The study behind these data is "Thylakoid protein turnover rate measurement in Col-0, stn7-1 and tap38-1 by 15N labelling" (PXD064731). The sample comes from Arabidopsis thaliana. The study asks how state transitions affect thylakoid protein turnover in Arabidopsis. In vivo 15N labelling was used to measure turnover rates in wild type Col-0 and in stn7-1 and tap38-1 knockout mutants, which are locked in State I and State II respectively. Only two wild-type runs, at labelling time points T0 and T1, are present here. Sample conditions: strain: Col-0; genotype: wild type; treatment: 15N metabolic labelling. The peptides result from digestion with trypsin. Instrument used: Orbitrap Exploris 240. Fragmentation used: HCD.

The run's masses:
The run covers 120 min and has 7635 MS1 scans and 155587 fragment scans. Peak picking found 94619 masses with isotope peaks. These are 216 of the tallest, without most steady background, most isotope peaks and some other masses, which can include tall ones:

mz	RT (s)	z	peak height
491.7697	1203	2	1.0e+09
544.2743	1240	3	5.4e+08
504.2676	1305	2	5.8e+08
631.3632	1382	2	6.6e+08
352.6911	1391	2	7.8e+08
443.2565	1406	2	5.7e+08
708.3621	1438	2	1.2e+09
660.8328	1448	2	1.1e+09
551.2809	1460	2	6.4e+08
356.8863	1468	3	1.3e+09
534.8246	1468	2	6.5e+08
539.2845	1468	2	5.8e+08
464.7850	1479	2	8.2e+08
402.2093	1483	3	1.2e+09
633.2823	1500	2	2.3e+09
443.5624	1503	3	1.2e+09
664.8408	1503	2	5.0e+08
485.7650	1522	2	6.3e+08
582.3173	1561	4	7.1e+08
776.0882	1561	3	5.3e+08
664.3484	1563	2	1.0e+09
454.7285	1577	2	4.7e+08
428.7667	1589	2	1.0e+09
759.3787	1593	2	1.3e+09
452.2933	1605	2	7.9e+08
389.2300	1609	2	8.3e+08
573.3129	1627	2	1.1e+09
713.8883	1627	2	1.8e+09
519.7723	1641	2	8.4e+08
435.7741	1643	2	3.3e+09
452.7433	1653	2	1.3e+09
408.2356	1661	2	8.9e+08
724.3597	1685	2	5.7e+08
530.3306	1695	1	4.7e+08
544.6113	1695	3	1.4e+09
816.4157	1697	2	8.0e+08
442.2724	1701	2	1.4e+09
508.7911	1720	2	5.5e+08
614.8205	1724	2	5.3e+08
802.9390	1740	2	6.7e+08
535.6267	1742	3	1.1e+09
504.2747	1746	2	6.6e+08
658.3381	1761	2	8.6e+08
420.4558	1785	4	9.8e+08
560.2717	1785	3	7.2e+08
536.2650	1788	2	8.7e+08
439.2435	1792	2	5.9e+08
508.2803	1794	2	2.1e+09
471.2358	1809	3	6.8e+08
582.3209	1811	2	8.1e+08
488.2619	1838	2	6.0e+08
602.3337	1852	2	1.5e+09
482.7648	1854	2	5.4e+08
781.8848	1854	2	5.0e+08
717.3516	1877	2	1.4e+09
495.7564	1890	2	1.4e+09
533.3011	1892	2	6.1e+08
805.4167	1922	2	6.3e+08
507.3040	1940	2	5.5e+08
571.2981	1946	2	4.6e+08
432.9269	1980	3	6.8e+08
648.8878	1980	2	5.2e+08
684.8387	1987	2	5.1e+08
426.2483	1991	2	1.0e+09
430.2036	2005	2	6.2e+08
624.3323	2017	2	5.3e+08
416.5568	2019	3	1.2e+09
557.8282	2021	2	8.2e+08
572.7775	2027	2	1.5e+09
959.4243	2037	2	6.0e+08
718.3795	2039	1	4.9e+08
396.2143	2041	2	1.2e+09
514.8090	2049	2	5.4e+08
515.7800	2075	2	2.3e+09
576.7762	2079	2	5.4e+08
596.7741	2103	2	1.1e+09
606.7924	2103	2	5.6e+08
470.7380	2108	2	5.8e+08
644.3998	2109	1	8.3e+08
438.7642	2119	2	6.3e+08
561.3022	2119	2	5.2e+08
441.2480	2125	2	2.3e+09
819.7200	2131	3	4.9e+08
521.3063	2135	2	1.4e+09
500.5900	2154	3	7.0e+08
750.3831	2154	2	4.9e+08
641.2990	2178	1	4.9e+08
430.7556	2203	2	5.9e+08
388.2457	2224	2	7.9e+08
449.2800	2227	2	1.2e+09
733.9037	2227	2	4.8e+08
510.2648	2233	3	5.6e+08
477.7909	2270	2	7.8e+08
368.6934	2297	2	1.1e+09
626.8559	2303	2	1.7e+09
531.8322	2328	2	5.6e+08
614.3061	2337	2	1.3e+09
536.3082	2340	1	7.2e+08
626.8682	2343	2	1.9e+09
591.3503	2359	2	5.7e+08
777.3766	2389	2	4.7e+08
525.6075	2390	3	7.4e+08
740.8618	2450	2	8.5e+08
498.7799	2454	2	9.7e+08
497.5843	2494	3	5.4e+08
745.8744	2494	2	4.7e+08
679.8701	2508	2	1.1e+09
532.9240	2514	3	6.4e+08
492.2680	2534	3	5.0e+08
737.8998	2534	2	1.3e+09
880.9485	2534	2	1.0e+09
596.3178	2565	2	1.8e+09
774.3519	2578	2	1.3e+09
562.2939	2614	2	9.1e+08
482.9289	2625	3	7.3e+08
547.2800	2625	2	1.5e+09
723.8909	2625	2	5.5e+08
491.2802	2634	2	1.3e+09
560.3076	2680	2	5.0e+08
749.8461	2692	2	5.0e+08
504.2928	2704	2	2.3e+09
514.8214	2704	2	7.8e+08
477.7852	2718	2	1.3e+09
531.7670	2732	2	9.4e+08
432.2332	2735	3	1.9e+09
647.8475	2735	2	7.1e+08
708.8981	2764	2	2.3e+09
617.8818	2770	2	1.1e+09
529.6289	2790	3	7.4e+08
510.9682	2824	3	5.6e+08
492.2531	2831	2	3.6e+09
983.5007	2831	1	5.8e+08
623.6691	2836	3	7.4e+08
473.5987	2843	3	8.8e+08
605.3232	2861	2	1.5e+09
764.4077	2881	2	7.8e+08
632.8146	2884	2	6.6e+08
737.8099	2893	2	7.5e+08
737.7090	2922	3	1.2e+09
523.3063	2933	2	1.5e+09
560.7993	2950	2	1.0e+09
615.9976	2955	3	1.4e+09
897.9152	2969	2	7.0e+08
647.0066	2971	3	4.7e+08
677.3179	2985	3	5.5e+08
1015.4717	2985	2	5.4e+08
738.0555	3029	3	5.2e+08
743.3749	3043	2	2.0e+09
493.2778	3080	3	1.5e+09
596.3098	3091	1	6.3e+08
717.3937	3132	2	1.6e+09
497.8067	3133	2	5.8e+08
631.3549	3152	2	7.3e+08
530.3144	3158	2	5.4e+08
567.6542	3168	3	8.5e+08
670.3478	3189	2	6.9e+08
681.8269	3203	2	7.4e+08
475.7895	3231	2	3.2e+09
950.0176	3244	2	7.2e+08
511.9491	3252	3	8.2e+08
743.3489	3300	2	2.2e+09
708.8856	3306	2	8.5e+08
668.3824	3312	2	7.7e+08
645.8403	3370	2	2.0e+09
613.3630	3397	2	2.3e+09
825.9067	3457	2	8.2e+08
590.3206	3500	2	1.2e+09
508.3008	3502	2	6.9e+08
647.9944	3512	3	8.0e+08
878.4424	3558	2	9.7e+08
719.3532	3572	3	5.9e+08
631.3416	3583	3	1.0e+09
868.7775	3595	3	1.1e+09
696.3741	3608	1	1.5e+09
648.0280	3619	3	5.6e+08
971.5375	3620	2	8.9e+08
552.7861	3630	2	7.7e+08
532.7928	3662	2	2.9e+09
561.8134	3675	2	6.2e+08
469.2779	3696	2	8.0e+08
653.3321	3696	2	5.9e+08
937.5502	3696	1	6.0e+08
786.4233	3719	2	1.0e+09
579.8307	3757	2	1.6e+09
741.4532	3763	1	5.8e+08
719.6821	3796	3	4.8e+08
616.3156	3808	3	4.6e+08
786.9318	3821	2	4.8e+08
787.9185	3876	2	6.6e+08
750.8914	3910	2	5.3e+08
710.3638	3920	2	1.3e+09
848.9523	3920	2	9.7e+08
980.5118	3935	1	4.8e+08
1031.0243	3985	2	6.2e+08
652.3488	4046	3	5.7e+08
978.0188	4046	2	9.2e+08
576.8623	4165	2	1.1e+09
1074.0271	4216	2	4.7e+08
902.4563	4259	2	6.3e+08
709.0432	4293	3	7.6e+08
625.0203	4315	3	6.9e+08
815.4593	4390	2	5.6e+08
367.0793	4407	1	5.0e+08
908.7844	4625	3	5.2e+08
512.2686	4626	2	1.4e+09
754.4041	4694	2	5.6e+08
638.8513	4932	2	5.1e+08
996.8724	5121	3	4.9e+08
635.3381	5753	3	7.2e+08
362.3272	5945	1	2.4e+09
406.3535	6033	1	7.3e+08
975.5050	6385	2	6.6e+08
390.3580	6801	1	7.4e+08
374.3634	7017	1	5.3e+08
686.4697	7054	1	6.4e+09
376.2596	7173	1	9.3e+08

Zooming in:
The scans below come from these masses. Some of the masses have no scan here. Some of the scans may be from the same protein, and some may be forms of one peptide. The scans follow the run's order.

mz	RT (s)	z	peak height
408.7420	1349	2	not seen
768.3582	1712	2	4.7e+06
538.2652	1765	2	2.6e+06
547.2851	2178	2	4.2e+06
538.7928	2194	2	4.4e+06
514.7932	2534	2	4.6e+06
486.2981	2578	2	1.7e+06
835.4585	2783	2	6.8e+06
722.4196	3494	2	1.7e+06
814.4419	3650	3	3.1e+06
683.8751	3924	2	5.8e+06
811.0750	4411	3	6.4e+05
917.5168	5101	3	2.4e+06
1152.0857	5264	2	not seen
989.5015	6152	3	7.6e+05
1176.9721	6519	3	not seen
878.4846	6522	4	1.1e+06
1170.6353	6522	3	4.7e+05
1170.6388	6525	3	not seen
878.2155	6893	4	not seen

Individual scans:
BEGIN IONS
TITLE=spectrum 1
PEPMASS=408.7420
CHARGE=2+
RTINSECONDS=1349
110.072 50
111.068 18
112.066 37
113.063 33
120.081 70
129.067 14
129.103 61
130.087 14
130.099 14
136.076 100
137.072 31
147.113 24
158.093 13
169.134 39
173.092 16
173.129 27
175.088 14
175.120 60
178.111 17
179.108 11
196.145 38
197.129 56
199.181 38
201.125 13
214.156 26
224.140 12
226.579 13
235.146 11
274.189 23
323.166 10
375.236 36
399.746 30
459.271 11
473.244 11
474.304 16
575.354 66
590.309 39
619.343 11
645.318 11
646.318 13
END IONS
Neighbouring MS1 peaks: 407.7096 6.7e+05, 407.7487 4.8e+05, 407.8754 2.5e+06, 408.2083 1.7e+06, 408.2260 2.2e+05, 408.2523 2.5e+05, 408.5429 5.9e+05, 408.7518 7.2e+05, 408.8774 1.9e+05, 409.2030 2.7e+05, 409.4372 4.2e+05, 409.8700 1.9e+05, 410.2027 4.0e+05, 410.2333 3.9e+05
Identified fragments:
175.120 → y1
590.309 → y6
199.181 → a2
158.093 → y1-NH3
459.271 → y5
Assignment: IIMAAAAR
Probability correct: 0.70

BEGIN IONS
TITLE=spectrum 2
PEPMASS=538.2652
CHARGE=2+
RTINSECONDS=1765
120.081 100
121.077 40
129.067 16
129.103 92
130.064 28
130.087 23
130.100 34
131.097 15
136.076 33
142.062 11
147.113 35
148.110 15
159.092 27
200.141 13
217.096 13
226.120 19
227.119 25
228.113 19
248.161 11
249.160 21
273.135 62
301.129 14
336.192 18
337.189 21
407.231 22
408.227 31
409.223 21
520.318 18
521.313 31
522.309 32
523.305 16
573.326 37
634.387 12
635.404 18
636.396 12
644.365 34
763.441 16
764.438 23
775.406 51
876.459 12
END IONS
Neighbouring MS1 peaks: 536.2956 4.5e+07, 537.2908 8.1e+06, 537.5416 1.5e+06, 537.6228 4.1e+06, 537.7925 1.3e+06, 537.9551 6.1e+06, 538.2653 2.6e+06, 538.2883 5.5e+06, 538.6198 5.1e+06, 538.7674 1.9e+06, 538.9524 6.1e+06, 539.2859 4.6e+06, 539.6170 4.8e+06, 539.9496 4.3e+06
Identified fragments:
129.103 → y1-H2O
273.135 → a2
775.406 → y7
573.326 → y5
147.113 → y1
644.365 → y6
159.092 → imm(W)
130.087 → y1-NH3
301.129 → b2
Assignment: NWMAPETVK
Probability correct: 0.99

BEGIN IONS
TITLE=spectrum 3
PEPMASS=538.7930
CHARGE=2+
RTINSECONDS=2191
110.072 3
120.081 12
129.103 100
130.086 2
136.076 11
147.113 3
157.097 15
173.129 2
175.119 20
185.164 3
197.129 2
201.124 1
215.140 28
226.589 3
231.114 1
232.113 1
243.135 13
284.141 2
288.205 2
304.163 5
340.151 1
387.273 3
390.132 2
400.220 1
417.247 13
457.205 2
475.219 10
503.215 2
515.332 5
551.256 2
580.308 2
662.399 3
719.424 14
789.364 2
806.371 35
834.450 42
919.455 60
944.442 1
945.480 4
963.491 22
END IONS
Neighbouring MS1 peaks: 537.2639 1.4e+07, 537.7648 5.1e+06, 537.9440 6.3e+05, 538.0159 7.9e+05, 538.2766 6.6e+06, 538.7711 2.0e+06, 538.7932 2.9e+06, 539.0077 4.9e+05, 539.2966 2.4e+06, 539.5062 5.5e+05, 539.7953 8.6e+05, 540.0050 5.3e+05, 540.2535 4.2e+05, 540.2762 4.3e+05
Identified fragments:
834.450 → y7
215.140 → a2
963.491 → y8
175.119 → y1
719.424 → y6
243.135 → b2
120.081 → imm(F)
515.332 → y4
945.480 → y8-H2O
387.273 → y3
662.399 → y5
288.205 → y2
340.151 → b3-H2O
Assignment: IEDGFQVIR
Probability correct: 0.99

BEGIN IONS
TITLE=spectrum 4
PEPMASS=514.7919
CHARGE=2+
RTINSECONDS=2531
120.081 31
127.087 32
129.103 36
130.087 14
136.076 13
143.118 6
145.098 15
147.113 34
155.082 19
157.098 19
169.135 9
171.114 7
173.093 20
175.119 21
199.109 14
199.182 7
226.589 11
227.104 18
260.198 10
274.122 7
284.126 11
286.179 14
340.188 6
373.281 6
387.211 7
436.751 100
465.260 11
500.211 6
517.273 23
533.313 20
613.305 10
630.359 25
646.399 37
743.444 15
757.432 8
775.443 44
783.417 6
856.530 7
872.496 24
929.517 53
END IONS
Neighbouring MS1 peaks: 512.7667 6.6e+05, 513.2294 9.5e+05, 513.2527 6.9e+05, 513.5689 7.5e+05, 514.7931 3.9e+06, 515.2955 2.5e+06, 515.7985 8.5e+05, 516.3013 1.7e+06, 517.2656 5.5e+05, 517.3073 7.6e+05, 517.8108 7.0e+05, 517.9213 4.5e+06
Identified fragments:
436.751 → y7(2+)
929.517 → y8
775.443 → y6
646.399 → y5
129.103 → a2
147.113 → y1
127.087 → int(GP-CO)
872.496 → y7
533.313 → y4
155.082 → int(GP)
157.098 → b2
227.104 → int(PE)
130.087 → y1-NH3
199.109 → int(PE-CO)
465.260 → y8(2+)
284.126 → int(GPE)
260.198 → y2
613.305 → int(PEIC(+57.02)L)
757.432 → y6-H2O
387.211 → int(IC(+57.02)L)
274.122 → int(IC(+57.02))
340.188 → int(PEI)
373.281 → y3
Assignment: VGPEIC(+57.02)LLK
Probability correct: 0.99
Likely also present: TALLLGAVDR (2+), giving b2 173.093, y1 175.119, b3 286.179, y5 517.273, y6 630.359, y7 743.444, y8 856.530

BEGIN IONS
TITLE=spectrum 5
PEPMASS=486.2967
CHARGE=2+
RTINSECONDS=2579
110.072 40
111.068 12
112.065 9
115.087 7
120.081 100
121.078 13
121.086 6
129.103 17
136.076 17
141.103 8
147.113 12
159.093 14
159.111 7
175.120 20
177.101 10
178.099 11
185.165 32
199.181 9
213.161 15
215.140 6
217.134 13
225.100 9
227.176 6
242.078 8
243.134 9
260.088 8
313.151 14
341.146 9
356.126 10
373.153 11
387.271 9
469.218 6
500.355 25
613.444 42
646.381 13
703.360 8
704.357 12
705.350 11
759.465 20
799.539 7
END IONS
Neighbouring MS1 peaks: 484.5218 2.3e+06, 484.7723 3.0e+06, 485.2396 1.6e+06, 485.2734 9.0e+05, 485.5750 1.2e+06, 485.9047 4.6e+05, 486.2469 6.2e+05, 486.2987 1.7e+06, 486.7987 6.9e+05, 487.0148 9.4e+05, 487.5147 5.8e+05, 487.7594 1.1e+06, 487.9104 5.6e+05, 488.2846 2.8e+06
Identified fragments:
613.444 → y5
500.355 → y4
175.120 → y1
341.146 → b4-H2O
387.271 → y3
260.088 → b3
242.078 → b3-H2O
799.539 → y7
Assignment: GDSVIIVLR
Probability correct: 0.99

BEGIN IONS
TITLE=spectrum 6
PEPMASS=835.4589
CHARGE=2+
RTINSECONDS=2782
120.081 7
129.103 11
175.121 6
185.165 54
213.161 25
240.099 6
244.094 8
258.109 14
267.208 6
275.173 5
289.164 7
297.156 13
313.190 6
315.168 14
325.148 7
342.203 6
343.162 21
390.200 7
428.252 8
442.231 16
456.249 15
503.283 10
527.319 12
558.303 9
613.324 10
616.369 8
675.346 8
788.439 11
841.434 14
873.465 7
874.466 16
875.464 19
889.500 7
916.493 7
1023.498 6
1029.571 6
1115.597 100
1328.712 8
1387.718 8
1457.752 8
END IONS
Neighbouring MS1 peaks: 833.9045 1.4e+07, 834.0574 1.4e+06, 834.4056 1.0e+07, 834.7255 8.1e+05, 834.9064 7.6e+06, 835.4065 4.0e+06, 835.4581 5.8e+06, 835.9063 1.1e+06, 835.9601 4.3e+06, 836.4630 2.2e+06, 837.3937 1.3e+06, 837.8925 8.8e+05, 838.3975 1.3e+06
Identified fragments:
1115.597 → y10
185.165 → a2
213.161 → b2
343.162 → int(EGGV)
456.249 → b5
129.103 → y1-H2O
613.324 → int(PETTAL)
503.283 → y4
558.303 → y10(2+)
616.369 → y5
244.094 → int(DQ)
428.252 → a5
1328.712 → y13
1457.752 → y14
390.200 → y3
889.500 → y8
342.203 → b3
275.173 → y2
Assignment: VIEGGVPETTALLDQK
Probability correct: 0.99

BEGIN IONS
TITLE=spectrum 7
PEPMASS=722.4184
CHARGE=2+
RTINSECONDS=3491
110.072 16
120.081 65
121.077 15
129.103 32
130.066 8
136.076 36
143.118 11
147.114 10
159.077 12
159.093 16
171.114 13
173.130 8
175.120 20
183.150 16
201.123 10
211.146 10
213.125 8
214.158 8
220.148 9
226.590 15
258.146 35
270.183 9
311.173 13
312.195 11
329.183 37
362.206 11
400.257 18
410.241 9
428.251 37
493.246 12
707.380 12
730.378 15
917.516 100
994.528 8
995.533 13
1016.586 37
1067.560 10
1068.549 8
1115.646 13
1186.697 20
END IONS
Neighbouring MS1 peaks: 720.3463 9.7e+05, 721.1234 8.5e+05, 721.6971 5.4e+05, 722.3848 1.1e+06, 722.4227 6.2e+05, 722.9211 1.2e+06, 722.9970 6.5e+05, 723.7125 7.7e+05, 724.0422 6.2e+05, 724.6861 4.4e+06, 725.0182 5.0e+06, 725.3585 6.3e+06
Identified fragments:
917.516 → y9
329.183 → b4
1016.586 → y10
428.251 → b5
258.146 → b3
129.103 → y1-H2O
1186.697 → y12
400.257 → a5
183.150 → int(PI-CO)
1115.646 → y11
171.114 → int(VA)
311.173 → b4-H2O
159.077 → b2
707.380 → y7
493.246 → y5
312.195 → int(PIT)
143.118 → int(VA-CO)
362.206 → y4
147.114 → y1
211.146 → int(PI)
410.241 → b5-H2O
270.183 → int(VAV)
Assignment: TGVAVVPITLMGTGK
Probability correct: 0.99

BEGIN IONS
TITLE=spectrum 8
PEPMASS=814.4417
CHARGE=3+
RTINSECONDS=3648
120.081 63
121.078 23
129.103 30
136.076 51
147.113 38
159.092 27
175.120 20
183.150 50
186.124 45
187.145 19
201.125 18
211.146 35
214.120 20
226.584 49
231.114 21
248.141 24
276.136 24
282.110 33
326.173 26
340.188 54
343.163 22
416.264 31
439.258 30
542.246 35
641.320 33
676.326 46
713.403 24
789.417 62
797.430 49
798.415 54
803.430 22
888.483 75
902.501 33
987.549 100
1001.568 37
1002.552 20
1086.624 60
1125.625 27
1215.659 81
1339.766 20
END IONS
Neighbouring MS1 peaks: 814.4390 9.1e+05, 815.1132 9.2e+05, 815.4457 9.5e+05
Identified fragments:
120.081 → imm(F)
147.113 → y1
129.103 → y1-H2O
1125.625 → y10
276.136 → b2
248.141 → a2
1339.766 → y12
Assignment: QFVQDVSAGGITINDTVLHVTVK
Probability correct: 0.60

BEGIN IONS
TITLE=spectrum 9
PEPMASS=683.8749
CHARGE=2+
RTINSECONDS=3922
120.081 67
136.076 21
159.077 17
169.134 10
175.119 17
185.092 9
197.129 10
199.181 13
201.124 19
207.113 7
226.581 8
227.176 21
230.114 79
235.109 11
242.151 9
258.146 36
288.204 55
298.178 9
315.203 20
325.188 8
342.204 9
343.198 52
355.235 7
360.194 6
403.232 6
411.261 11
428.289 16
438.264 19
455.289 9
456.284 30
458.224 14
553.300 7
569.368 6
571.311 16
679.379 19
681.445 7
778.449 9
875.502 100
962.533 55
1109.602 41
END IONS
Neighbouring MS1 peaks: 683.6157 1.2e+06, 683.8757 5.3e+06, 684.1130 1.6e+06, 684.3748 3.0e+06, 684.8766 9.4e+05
Identified fragments:
875.502 → y7
120.081 → imm(F)
288.204 → y2
962.533 → y8
1109.602 → y9
258.146 → b3
136.076 → imm(Y)
679.379 → y5
175.119 → y1
235.109 → int(FS)
169.134 → int(PV-CO)
197.129 → int(PV)
342.204 → int(IDL)
185.092 → int(SP)
778.449 → y6
207.113 → int(FS-CO)
360.194 → int(PVY)
403.232 → y3
Assignment: SGIFSPVYIDLR
Probability correct: 0.99

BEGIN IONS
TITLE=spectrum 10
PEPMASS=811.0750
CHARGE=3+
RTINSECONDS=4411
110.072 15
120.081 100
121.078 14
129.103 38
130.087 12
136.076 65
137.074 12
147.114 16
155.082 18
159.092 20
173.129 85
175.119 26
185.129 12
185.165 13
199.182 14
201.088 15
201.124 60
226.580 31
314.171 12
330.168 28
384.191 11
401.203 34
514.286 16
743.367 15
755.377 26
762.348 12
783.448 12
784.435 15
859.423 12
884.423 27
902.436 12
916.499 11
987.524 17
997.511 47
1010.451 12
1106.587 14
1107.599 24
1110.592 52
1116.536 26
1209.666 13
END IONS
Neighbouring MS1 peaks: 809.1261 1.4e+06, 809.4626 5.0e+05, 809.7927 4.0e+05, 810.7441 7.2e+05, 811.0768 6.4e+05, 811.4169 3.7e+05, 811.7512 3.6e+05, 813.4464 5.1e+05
Identified fragments:
120.081 → imm(F)
173.129 → a2
201.124 → b2
1110.592 → y9
997.511 → y8
401.203 → b4
330.168 → b3
884.423 → y7
175.119 → y1
755.377 → y6
514.286 → b5
201.088 → int(EA)
110.072 → imm(H)
1209.666 → y10
185.129 → int(AL)
902.436 → y15(2+)
314.171 → int(LEA)
Assignment: SLEALIFDC(+57.02)DGVILESENLHR isolated at M+1
Probability correct: 0.90

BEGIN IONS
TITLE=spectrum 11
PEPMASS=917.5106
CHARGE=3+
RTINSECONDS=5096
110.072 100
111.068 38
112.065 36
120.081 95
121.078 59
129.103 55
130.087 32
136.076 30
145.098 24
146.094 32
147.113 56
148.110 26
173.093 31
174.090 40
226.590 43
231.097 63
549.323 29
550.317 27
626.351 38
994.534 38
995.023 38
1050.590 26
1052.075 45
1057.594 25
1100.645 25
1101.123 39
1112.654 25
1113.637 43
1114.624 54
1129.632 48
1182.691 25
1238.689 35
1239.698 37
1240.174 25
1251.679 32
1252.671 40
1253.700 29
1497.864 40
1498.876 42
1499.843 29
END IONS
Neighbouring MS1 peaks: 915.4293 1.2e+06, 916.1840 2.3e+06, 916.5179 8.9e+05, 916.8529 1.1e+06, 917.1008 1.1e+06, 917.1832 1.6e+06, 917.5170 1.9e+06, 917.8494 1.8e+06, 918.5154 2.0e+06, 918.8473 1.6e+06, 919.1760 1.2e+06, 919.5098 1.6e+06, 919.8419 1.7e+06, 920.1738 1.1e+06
Identified fragments: -
Assignment: no reliable match

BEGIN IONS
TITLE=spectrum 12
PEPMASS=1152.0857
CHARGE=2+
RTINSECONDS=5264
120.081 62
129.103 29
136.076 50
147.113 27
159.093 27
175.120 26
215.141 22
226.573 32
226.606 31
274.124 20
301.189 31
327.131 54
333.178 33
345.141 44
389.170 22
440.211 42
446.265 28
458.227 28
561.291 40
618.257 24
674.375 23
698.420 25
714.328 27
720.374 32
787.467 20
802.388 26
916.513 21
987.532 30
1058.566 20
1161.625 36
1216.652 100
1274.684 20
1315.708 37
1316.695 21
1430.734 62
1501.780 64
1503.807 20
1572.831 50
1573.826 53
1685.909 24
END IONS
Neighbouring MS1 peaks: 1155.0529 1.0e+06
Identified fragments:
1216.652 → y12
1501.780 → y15
1430.734 → y14
327.131 → b3-H2O
1573.826 → y16 iso1
1572.831 → y16
345.141 → b3
440.211 → b4-H2O
561.291 → y5
1315.708 → y13
333.178 → y3
987.532 → y9
129.103 → y1-H2O
458.227 → b4
446.265 → y4
147.113 → y1
802.388 → b7
1685.909 → y17
618.257 → b5
674.375 → y6
916.513 → y8
1058.566 → y10
787.467 → y7
274.124 → int(LC(+57.02))
Assignment: ETNLC(+57.02)LAADVGTAAELLDIADK
Probability correct: 0.99

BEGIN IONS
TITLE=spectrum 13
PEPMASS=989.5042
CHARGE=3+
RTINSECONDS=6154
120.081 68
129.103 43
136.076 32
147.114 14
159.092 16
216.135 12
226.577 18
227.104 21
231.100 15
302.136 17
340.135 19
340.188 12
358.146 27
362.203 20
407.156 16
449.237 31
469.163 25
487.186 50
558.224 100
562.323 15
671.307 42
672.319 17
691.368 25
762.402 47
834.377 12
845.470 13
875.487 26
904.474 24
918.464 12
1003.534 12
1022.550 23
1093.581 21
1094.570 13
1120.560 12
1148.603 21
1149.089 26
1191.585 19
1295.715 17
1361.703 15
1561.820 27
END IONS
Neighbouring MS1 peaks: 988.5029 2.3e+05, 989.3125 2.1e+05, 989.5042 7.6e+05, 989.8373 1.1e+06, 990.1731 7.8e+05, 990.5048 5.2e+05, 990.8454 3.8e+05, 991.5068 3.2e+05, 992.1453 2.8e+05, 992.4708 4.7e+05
Identified fragments:
558.224 → b5
120.081 → imm(F)
487.186 → b4
762.402 → y7
129.103 → y1-H2O
671.307 → b6
136.076 → imm(Y)
449.237 → y4
358.146 → b3
1561.820 → y14
875.487 → y8
691.368 → y6
1022.550 → y9
227.104 → int(PE)
1148.603 → y20(2+)
1093.581 → y10
362.203 → y3
340.135 → b3-H2O
302.136 → int(TEA)
407.156 → int(YQD)
562.323 → y5
231.100 → int(TE)
147.114 → y1
845.470 → y15(2+)
340.188 → int(PEL)
216.135 → int(SK)
834.377 → b7
Assignment: C(+39.99)ITEALYQDLSKPELEAFLAEISNTK
Probability correct: 0.70

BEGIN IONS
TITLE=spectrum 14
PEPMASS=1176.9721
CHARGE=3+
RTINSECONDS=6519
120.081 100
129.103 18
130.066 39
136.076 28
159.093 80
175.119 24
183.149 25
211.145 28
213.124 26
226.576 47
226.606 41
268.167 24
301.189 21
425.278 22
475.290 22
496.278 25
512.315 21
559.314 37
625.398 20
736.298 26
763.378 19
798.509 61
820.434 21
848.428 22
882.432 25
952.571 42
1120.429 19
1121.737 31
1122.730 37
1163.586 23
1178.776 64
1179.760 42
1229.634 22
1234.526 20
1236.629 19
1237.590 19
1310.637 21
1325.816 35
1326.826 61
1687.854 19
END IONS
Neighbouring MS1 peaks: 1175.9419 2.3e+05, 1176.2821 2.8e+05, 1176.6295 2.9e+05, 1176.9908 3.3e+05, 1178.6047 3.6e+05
Identified fragments:
120.081 → imm(F)
1178.776 → y11
798.509 → y7
1326.826 → y12 iso1
952.571 → b9
1325.816 → y12
1121.737 → y10
268.167 → int(GPL)
475.290 → y4
425.278 → int(PTIL)
512.315 → b5
625.398 → b6
129.103 → y1-H2O
Assignment: ISPTILLDVPEASSMM(+15.99)QEEIFGPLLPIITVQK isolated at M+3
Probability correct: 0.30
Also possible: ISPTILLDVPEASSM(+15.99)MQEEIFGPLLPIITVQK isolated at M+3 0.25
The fragments leave the site open.

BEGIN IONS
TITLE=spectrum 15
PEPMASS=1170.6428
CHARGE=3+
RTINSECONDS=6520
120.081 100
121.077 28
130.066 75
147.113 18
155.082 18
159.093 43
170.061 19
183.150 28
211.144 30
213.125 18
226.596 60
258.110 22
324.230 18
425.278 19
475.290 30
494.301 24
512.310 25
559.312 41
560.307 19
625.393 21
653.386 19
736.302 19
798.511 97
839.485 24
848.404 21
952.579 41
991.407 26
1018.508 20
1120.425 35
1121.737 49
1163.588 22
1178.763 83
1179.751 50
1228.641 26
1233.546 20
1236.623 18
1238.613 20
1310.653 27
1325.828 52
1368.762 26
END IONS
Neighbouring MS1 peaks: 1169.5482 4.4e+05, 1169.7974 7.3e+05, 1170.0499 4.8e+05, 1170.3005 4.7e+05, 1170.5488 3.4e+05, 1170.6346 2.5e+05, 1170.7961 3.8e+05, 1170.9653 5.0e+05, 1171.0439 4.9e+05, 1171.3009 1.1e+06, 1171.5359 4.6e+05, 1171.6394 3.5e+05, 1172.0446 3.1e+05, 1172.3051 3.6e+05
Identified fragments:
120.081 → imm(F)
798.511 → y7
1178.763 → y11
1325.828 → y12
1121.737 → y10
952.579 → b9
475.290 → y4
512.310 → b5
494.301 → b5-H2O
625.393 → b6
425.278 → int(PTIL)
324.230 → int(PLL)
147.113 → y1
Assignment: ISPTILLDVPEASSMMQEEIFGPLLPIITVQK
Probability correct: 0.90

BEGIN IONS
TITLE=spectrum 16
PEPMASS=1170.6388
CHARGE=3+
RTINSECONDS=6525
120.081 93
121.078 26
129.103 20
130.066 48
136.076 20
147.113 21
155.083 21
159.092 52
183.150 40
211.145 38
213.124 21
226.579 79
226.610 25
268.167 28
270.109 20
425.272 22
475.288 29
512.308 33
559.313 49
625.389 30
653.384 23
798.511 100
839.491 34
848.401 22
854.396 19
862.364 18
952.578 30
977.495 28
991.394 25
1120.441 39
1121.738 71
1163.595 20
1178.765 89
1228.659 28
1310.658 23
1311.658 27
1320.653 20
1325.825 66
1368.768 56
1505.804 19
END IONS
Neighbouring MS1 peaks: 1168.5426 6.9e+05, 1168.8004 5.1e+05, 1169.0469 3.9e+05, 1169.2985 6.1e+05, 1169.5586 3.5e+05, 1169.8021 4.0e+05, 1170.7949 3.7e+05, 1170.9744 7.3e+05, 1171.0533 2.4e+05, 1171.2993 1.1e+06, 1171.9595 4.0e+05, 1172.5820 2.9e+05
Same precursor as scan 15 and at about the same time. Recurring here: that scan's b6, b9, y1, y4, y7, y10, y11 and y12.
Identified fragments:
798.511 → y7
120.081 → imm(F)
1178.765 → y11
1121.738 → y10
1325.825 → y12
512.308 → b5
952.578 → b9
625.389 → b6
475.288 → y4
268.167 → int(GPL)
147.113 → y1
129.103 → y1-H2O
Assignment: ISPTILLDVPEASSMMQEEIFGPLLPIITVQK
Probability correct: 0.90

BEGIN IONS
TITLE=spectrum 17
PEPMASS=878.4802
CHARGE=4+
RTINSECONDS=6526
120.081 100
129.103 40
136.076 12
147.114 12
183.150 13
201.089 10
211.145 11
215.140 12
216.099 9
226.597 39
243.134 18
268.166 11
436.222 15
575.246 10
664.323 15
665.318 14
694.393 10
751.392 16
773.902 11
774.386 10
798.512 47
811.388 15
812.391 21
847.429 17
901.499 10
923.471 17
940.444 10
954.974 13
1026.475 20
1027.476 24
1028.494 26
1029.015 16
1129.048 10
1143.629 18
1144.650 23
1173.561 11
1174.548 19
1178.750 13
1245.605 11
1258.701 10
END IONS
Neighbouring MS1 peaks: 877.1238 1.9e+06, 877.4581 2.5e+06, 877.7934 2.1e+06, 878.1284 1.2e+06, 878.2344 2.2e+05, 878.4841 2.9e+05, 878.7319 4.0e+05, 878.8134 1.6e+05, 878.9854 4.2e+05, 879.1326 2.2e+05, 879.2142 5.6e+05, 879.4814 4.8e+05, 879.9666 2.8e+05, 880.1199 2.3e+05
Identified fragments:
120.081 → imm(F)
798.512 → y7
129.103 → y1-H2O
1178.750 → y11
147.114 → y1
268.166 → int(GPL)
Assignment: ISPTILLDVPEASSMMQEEIFGPLLPIITVQK isolated at M+1
Probability correct: 0.55

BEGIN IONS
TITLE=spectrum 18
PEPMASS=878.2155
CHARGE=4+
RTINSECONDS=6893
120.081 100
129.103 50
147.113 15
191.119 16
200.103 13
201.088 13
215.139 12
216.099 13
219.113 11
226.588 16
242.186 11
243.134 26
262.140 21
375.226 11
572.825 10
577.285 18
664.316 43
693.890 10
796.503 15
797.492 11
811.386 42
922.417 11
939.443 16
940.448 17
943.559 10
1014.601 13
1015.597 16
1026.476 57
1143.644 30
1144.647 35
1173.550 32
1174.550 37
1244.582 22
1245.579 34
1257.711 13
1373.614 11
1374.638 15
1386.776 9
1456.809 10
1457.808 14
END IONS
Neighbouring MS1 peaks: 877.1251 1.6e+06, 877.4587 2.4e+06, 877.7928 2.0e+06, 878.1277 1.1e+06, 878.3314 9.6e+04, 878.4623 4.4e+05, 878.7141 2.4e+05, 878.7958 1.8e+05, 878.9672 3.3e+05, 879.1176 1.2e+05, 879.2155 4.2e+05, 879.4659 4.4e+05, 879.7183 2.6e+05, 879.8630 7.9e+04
Identified fragments:
120.081 → imm(F)
129.103 → y1-H2O
1144.647 → b11
1143.644 → y10
147.113 → y1
1257.711 → b12
572.825 → b11(2+)
693.890 → y12(2+)
1386.776 → y12
Assignment: ARNPPPAT(-18.01)IMLISDGVVMMFENLIADLLQETK
Probability correct: 0.30

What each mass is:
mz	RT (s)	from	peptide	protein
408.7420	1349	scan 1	IIMAAAAR (uncertain)	ALDH3I1, if the peptide is right
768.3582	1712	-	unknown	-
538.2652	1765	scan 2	NWMAPETVK	ALDH3I1
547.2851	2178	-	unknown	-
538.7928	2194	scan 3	IEDGFQVIR	ALDH3I1
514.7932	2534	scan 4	VGPEIC(+57.02)LLK	PYRE-F
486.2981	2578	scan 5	GDSVIIVLR	snRNP core protein D2 (A0A5S9XN75)
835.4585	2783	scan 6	VIEGGVPETTALLDQK	ALDH3I1
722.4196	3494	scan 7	TGVAVVPITLMGTGK	LPAT1
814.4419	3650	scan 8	QFVQDVSAGGITINDTVLHVTVK (uncertain)	ALDH3I1, if the peptide is right
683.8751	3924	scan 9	SGIFSPVYIDLR	PYRE-F
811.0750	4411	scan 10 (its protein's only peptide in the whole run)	SLEALIFDC(+57.02)DGVILESENLHR isolated at M+1	At4g39970 (rests on one peptide)
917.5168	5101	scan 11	unknown	-
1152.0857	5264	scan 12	ETNLC(+57.02)LAADVGTAAELLDIADK	PYRE-F
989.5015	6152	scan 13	C(+39.99)ITEALYQDLSKPELEAFLAEISNTK (uncertain)	ALDH3I1, if the peptide is right
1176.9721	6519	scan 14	ISPTILLDVPEASSMM(+15.99)QEEIFGPLLPIITVQK isolated at M+3 (only a guess)	ALDH3I1, if the peptide is right
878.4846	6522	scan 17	ISPTILLDVPEASSMMQEEIFGPLLPIITVQK isolated at M+1 (uncertain)	ALDH3I1, if the peptide is right
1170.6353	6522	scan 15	ISPTILLDVPEASSMMQEEIFGPLLPIITVQK	ALDH3I1
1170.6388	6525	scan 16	ISPTILLDVPEASSMMQEEIFGPLLPIITVQK	ALDH3I1
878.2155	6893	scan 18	ARNPPPAT(-18.01)IMLISDGVVMMFENLIADLLQETK (only a guess)	snRNP core protein D2 (A0A5S9XN75), if the peptide is right

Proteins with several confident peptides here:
- Scans 2, 3, 6, 15 and 16: 4 peptides of Aldehyde dehydrogenase family 3 member I1, chloroplastic (ALDH3I1, Q8W033). These scans cover residues 151-159, 236-251 and 392-432 of its 550 residues. Scans 1, 8, 13, 14 and 17 may belong here too.
- Scans 4, 9 and 12: 3 peptides of Uridine 5'-monophosphate synthase (PYRE-F, Q42586). These scans cover residues 26-37 and 242-272 of its 476 residues.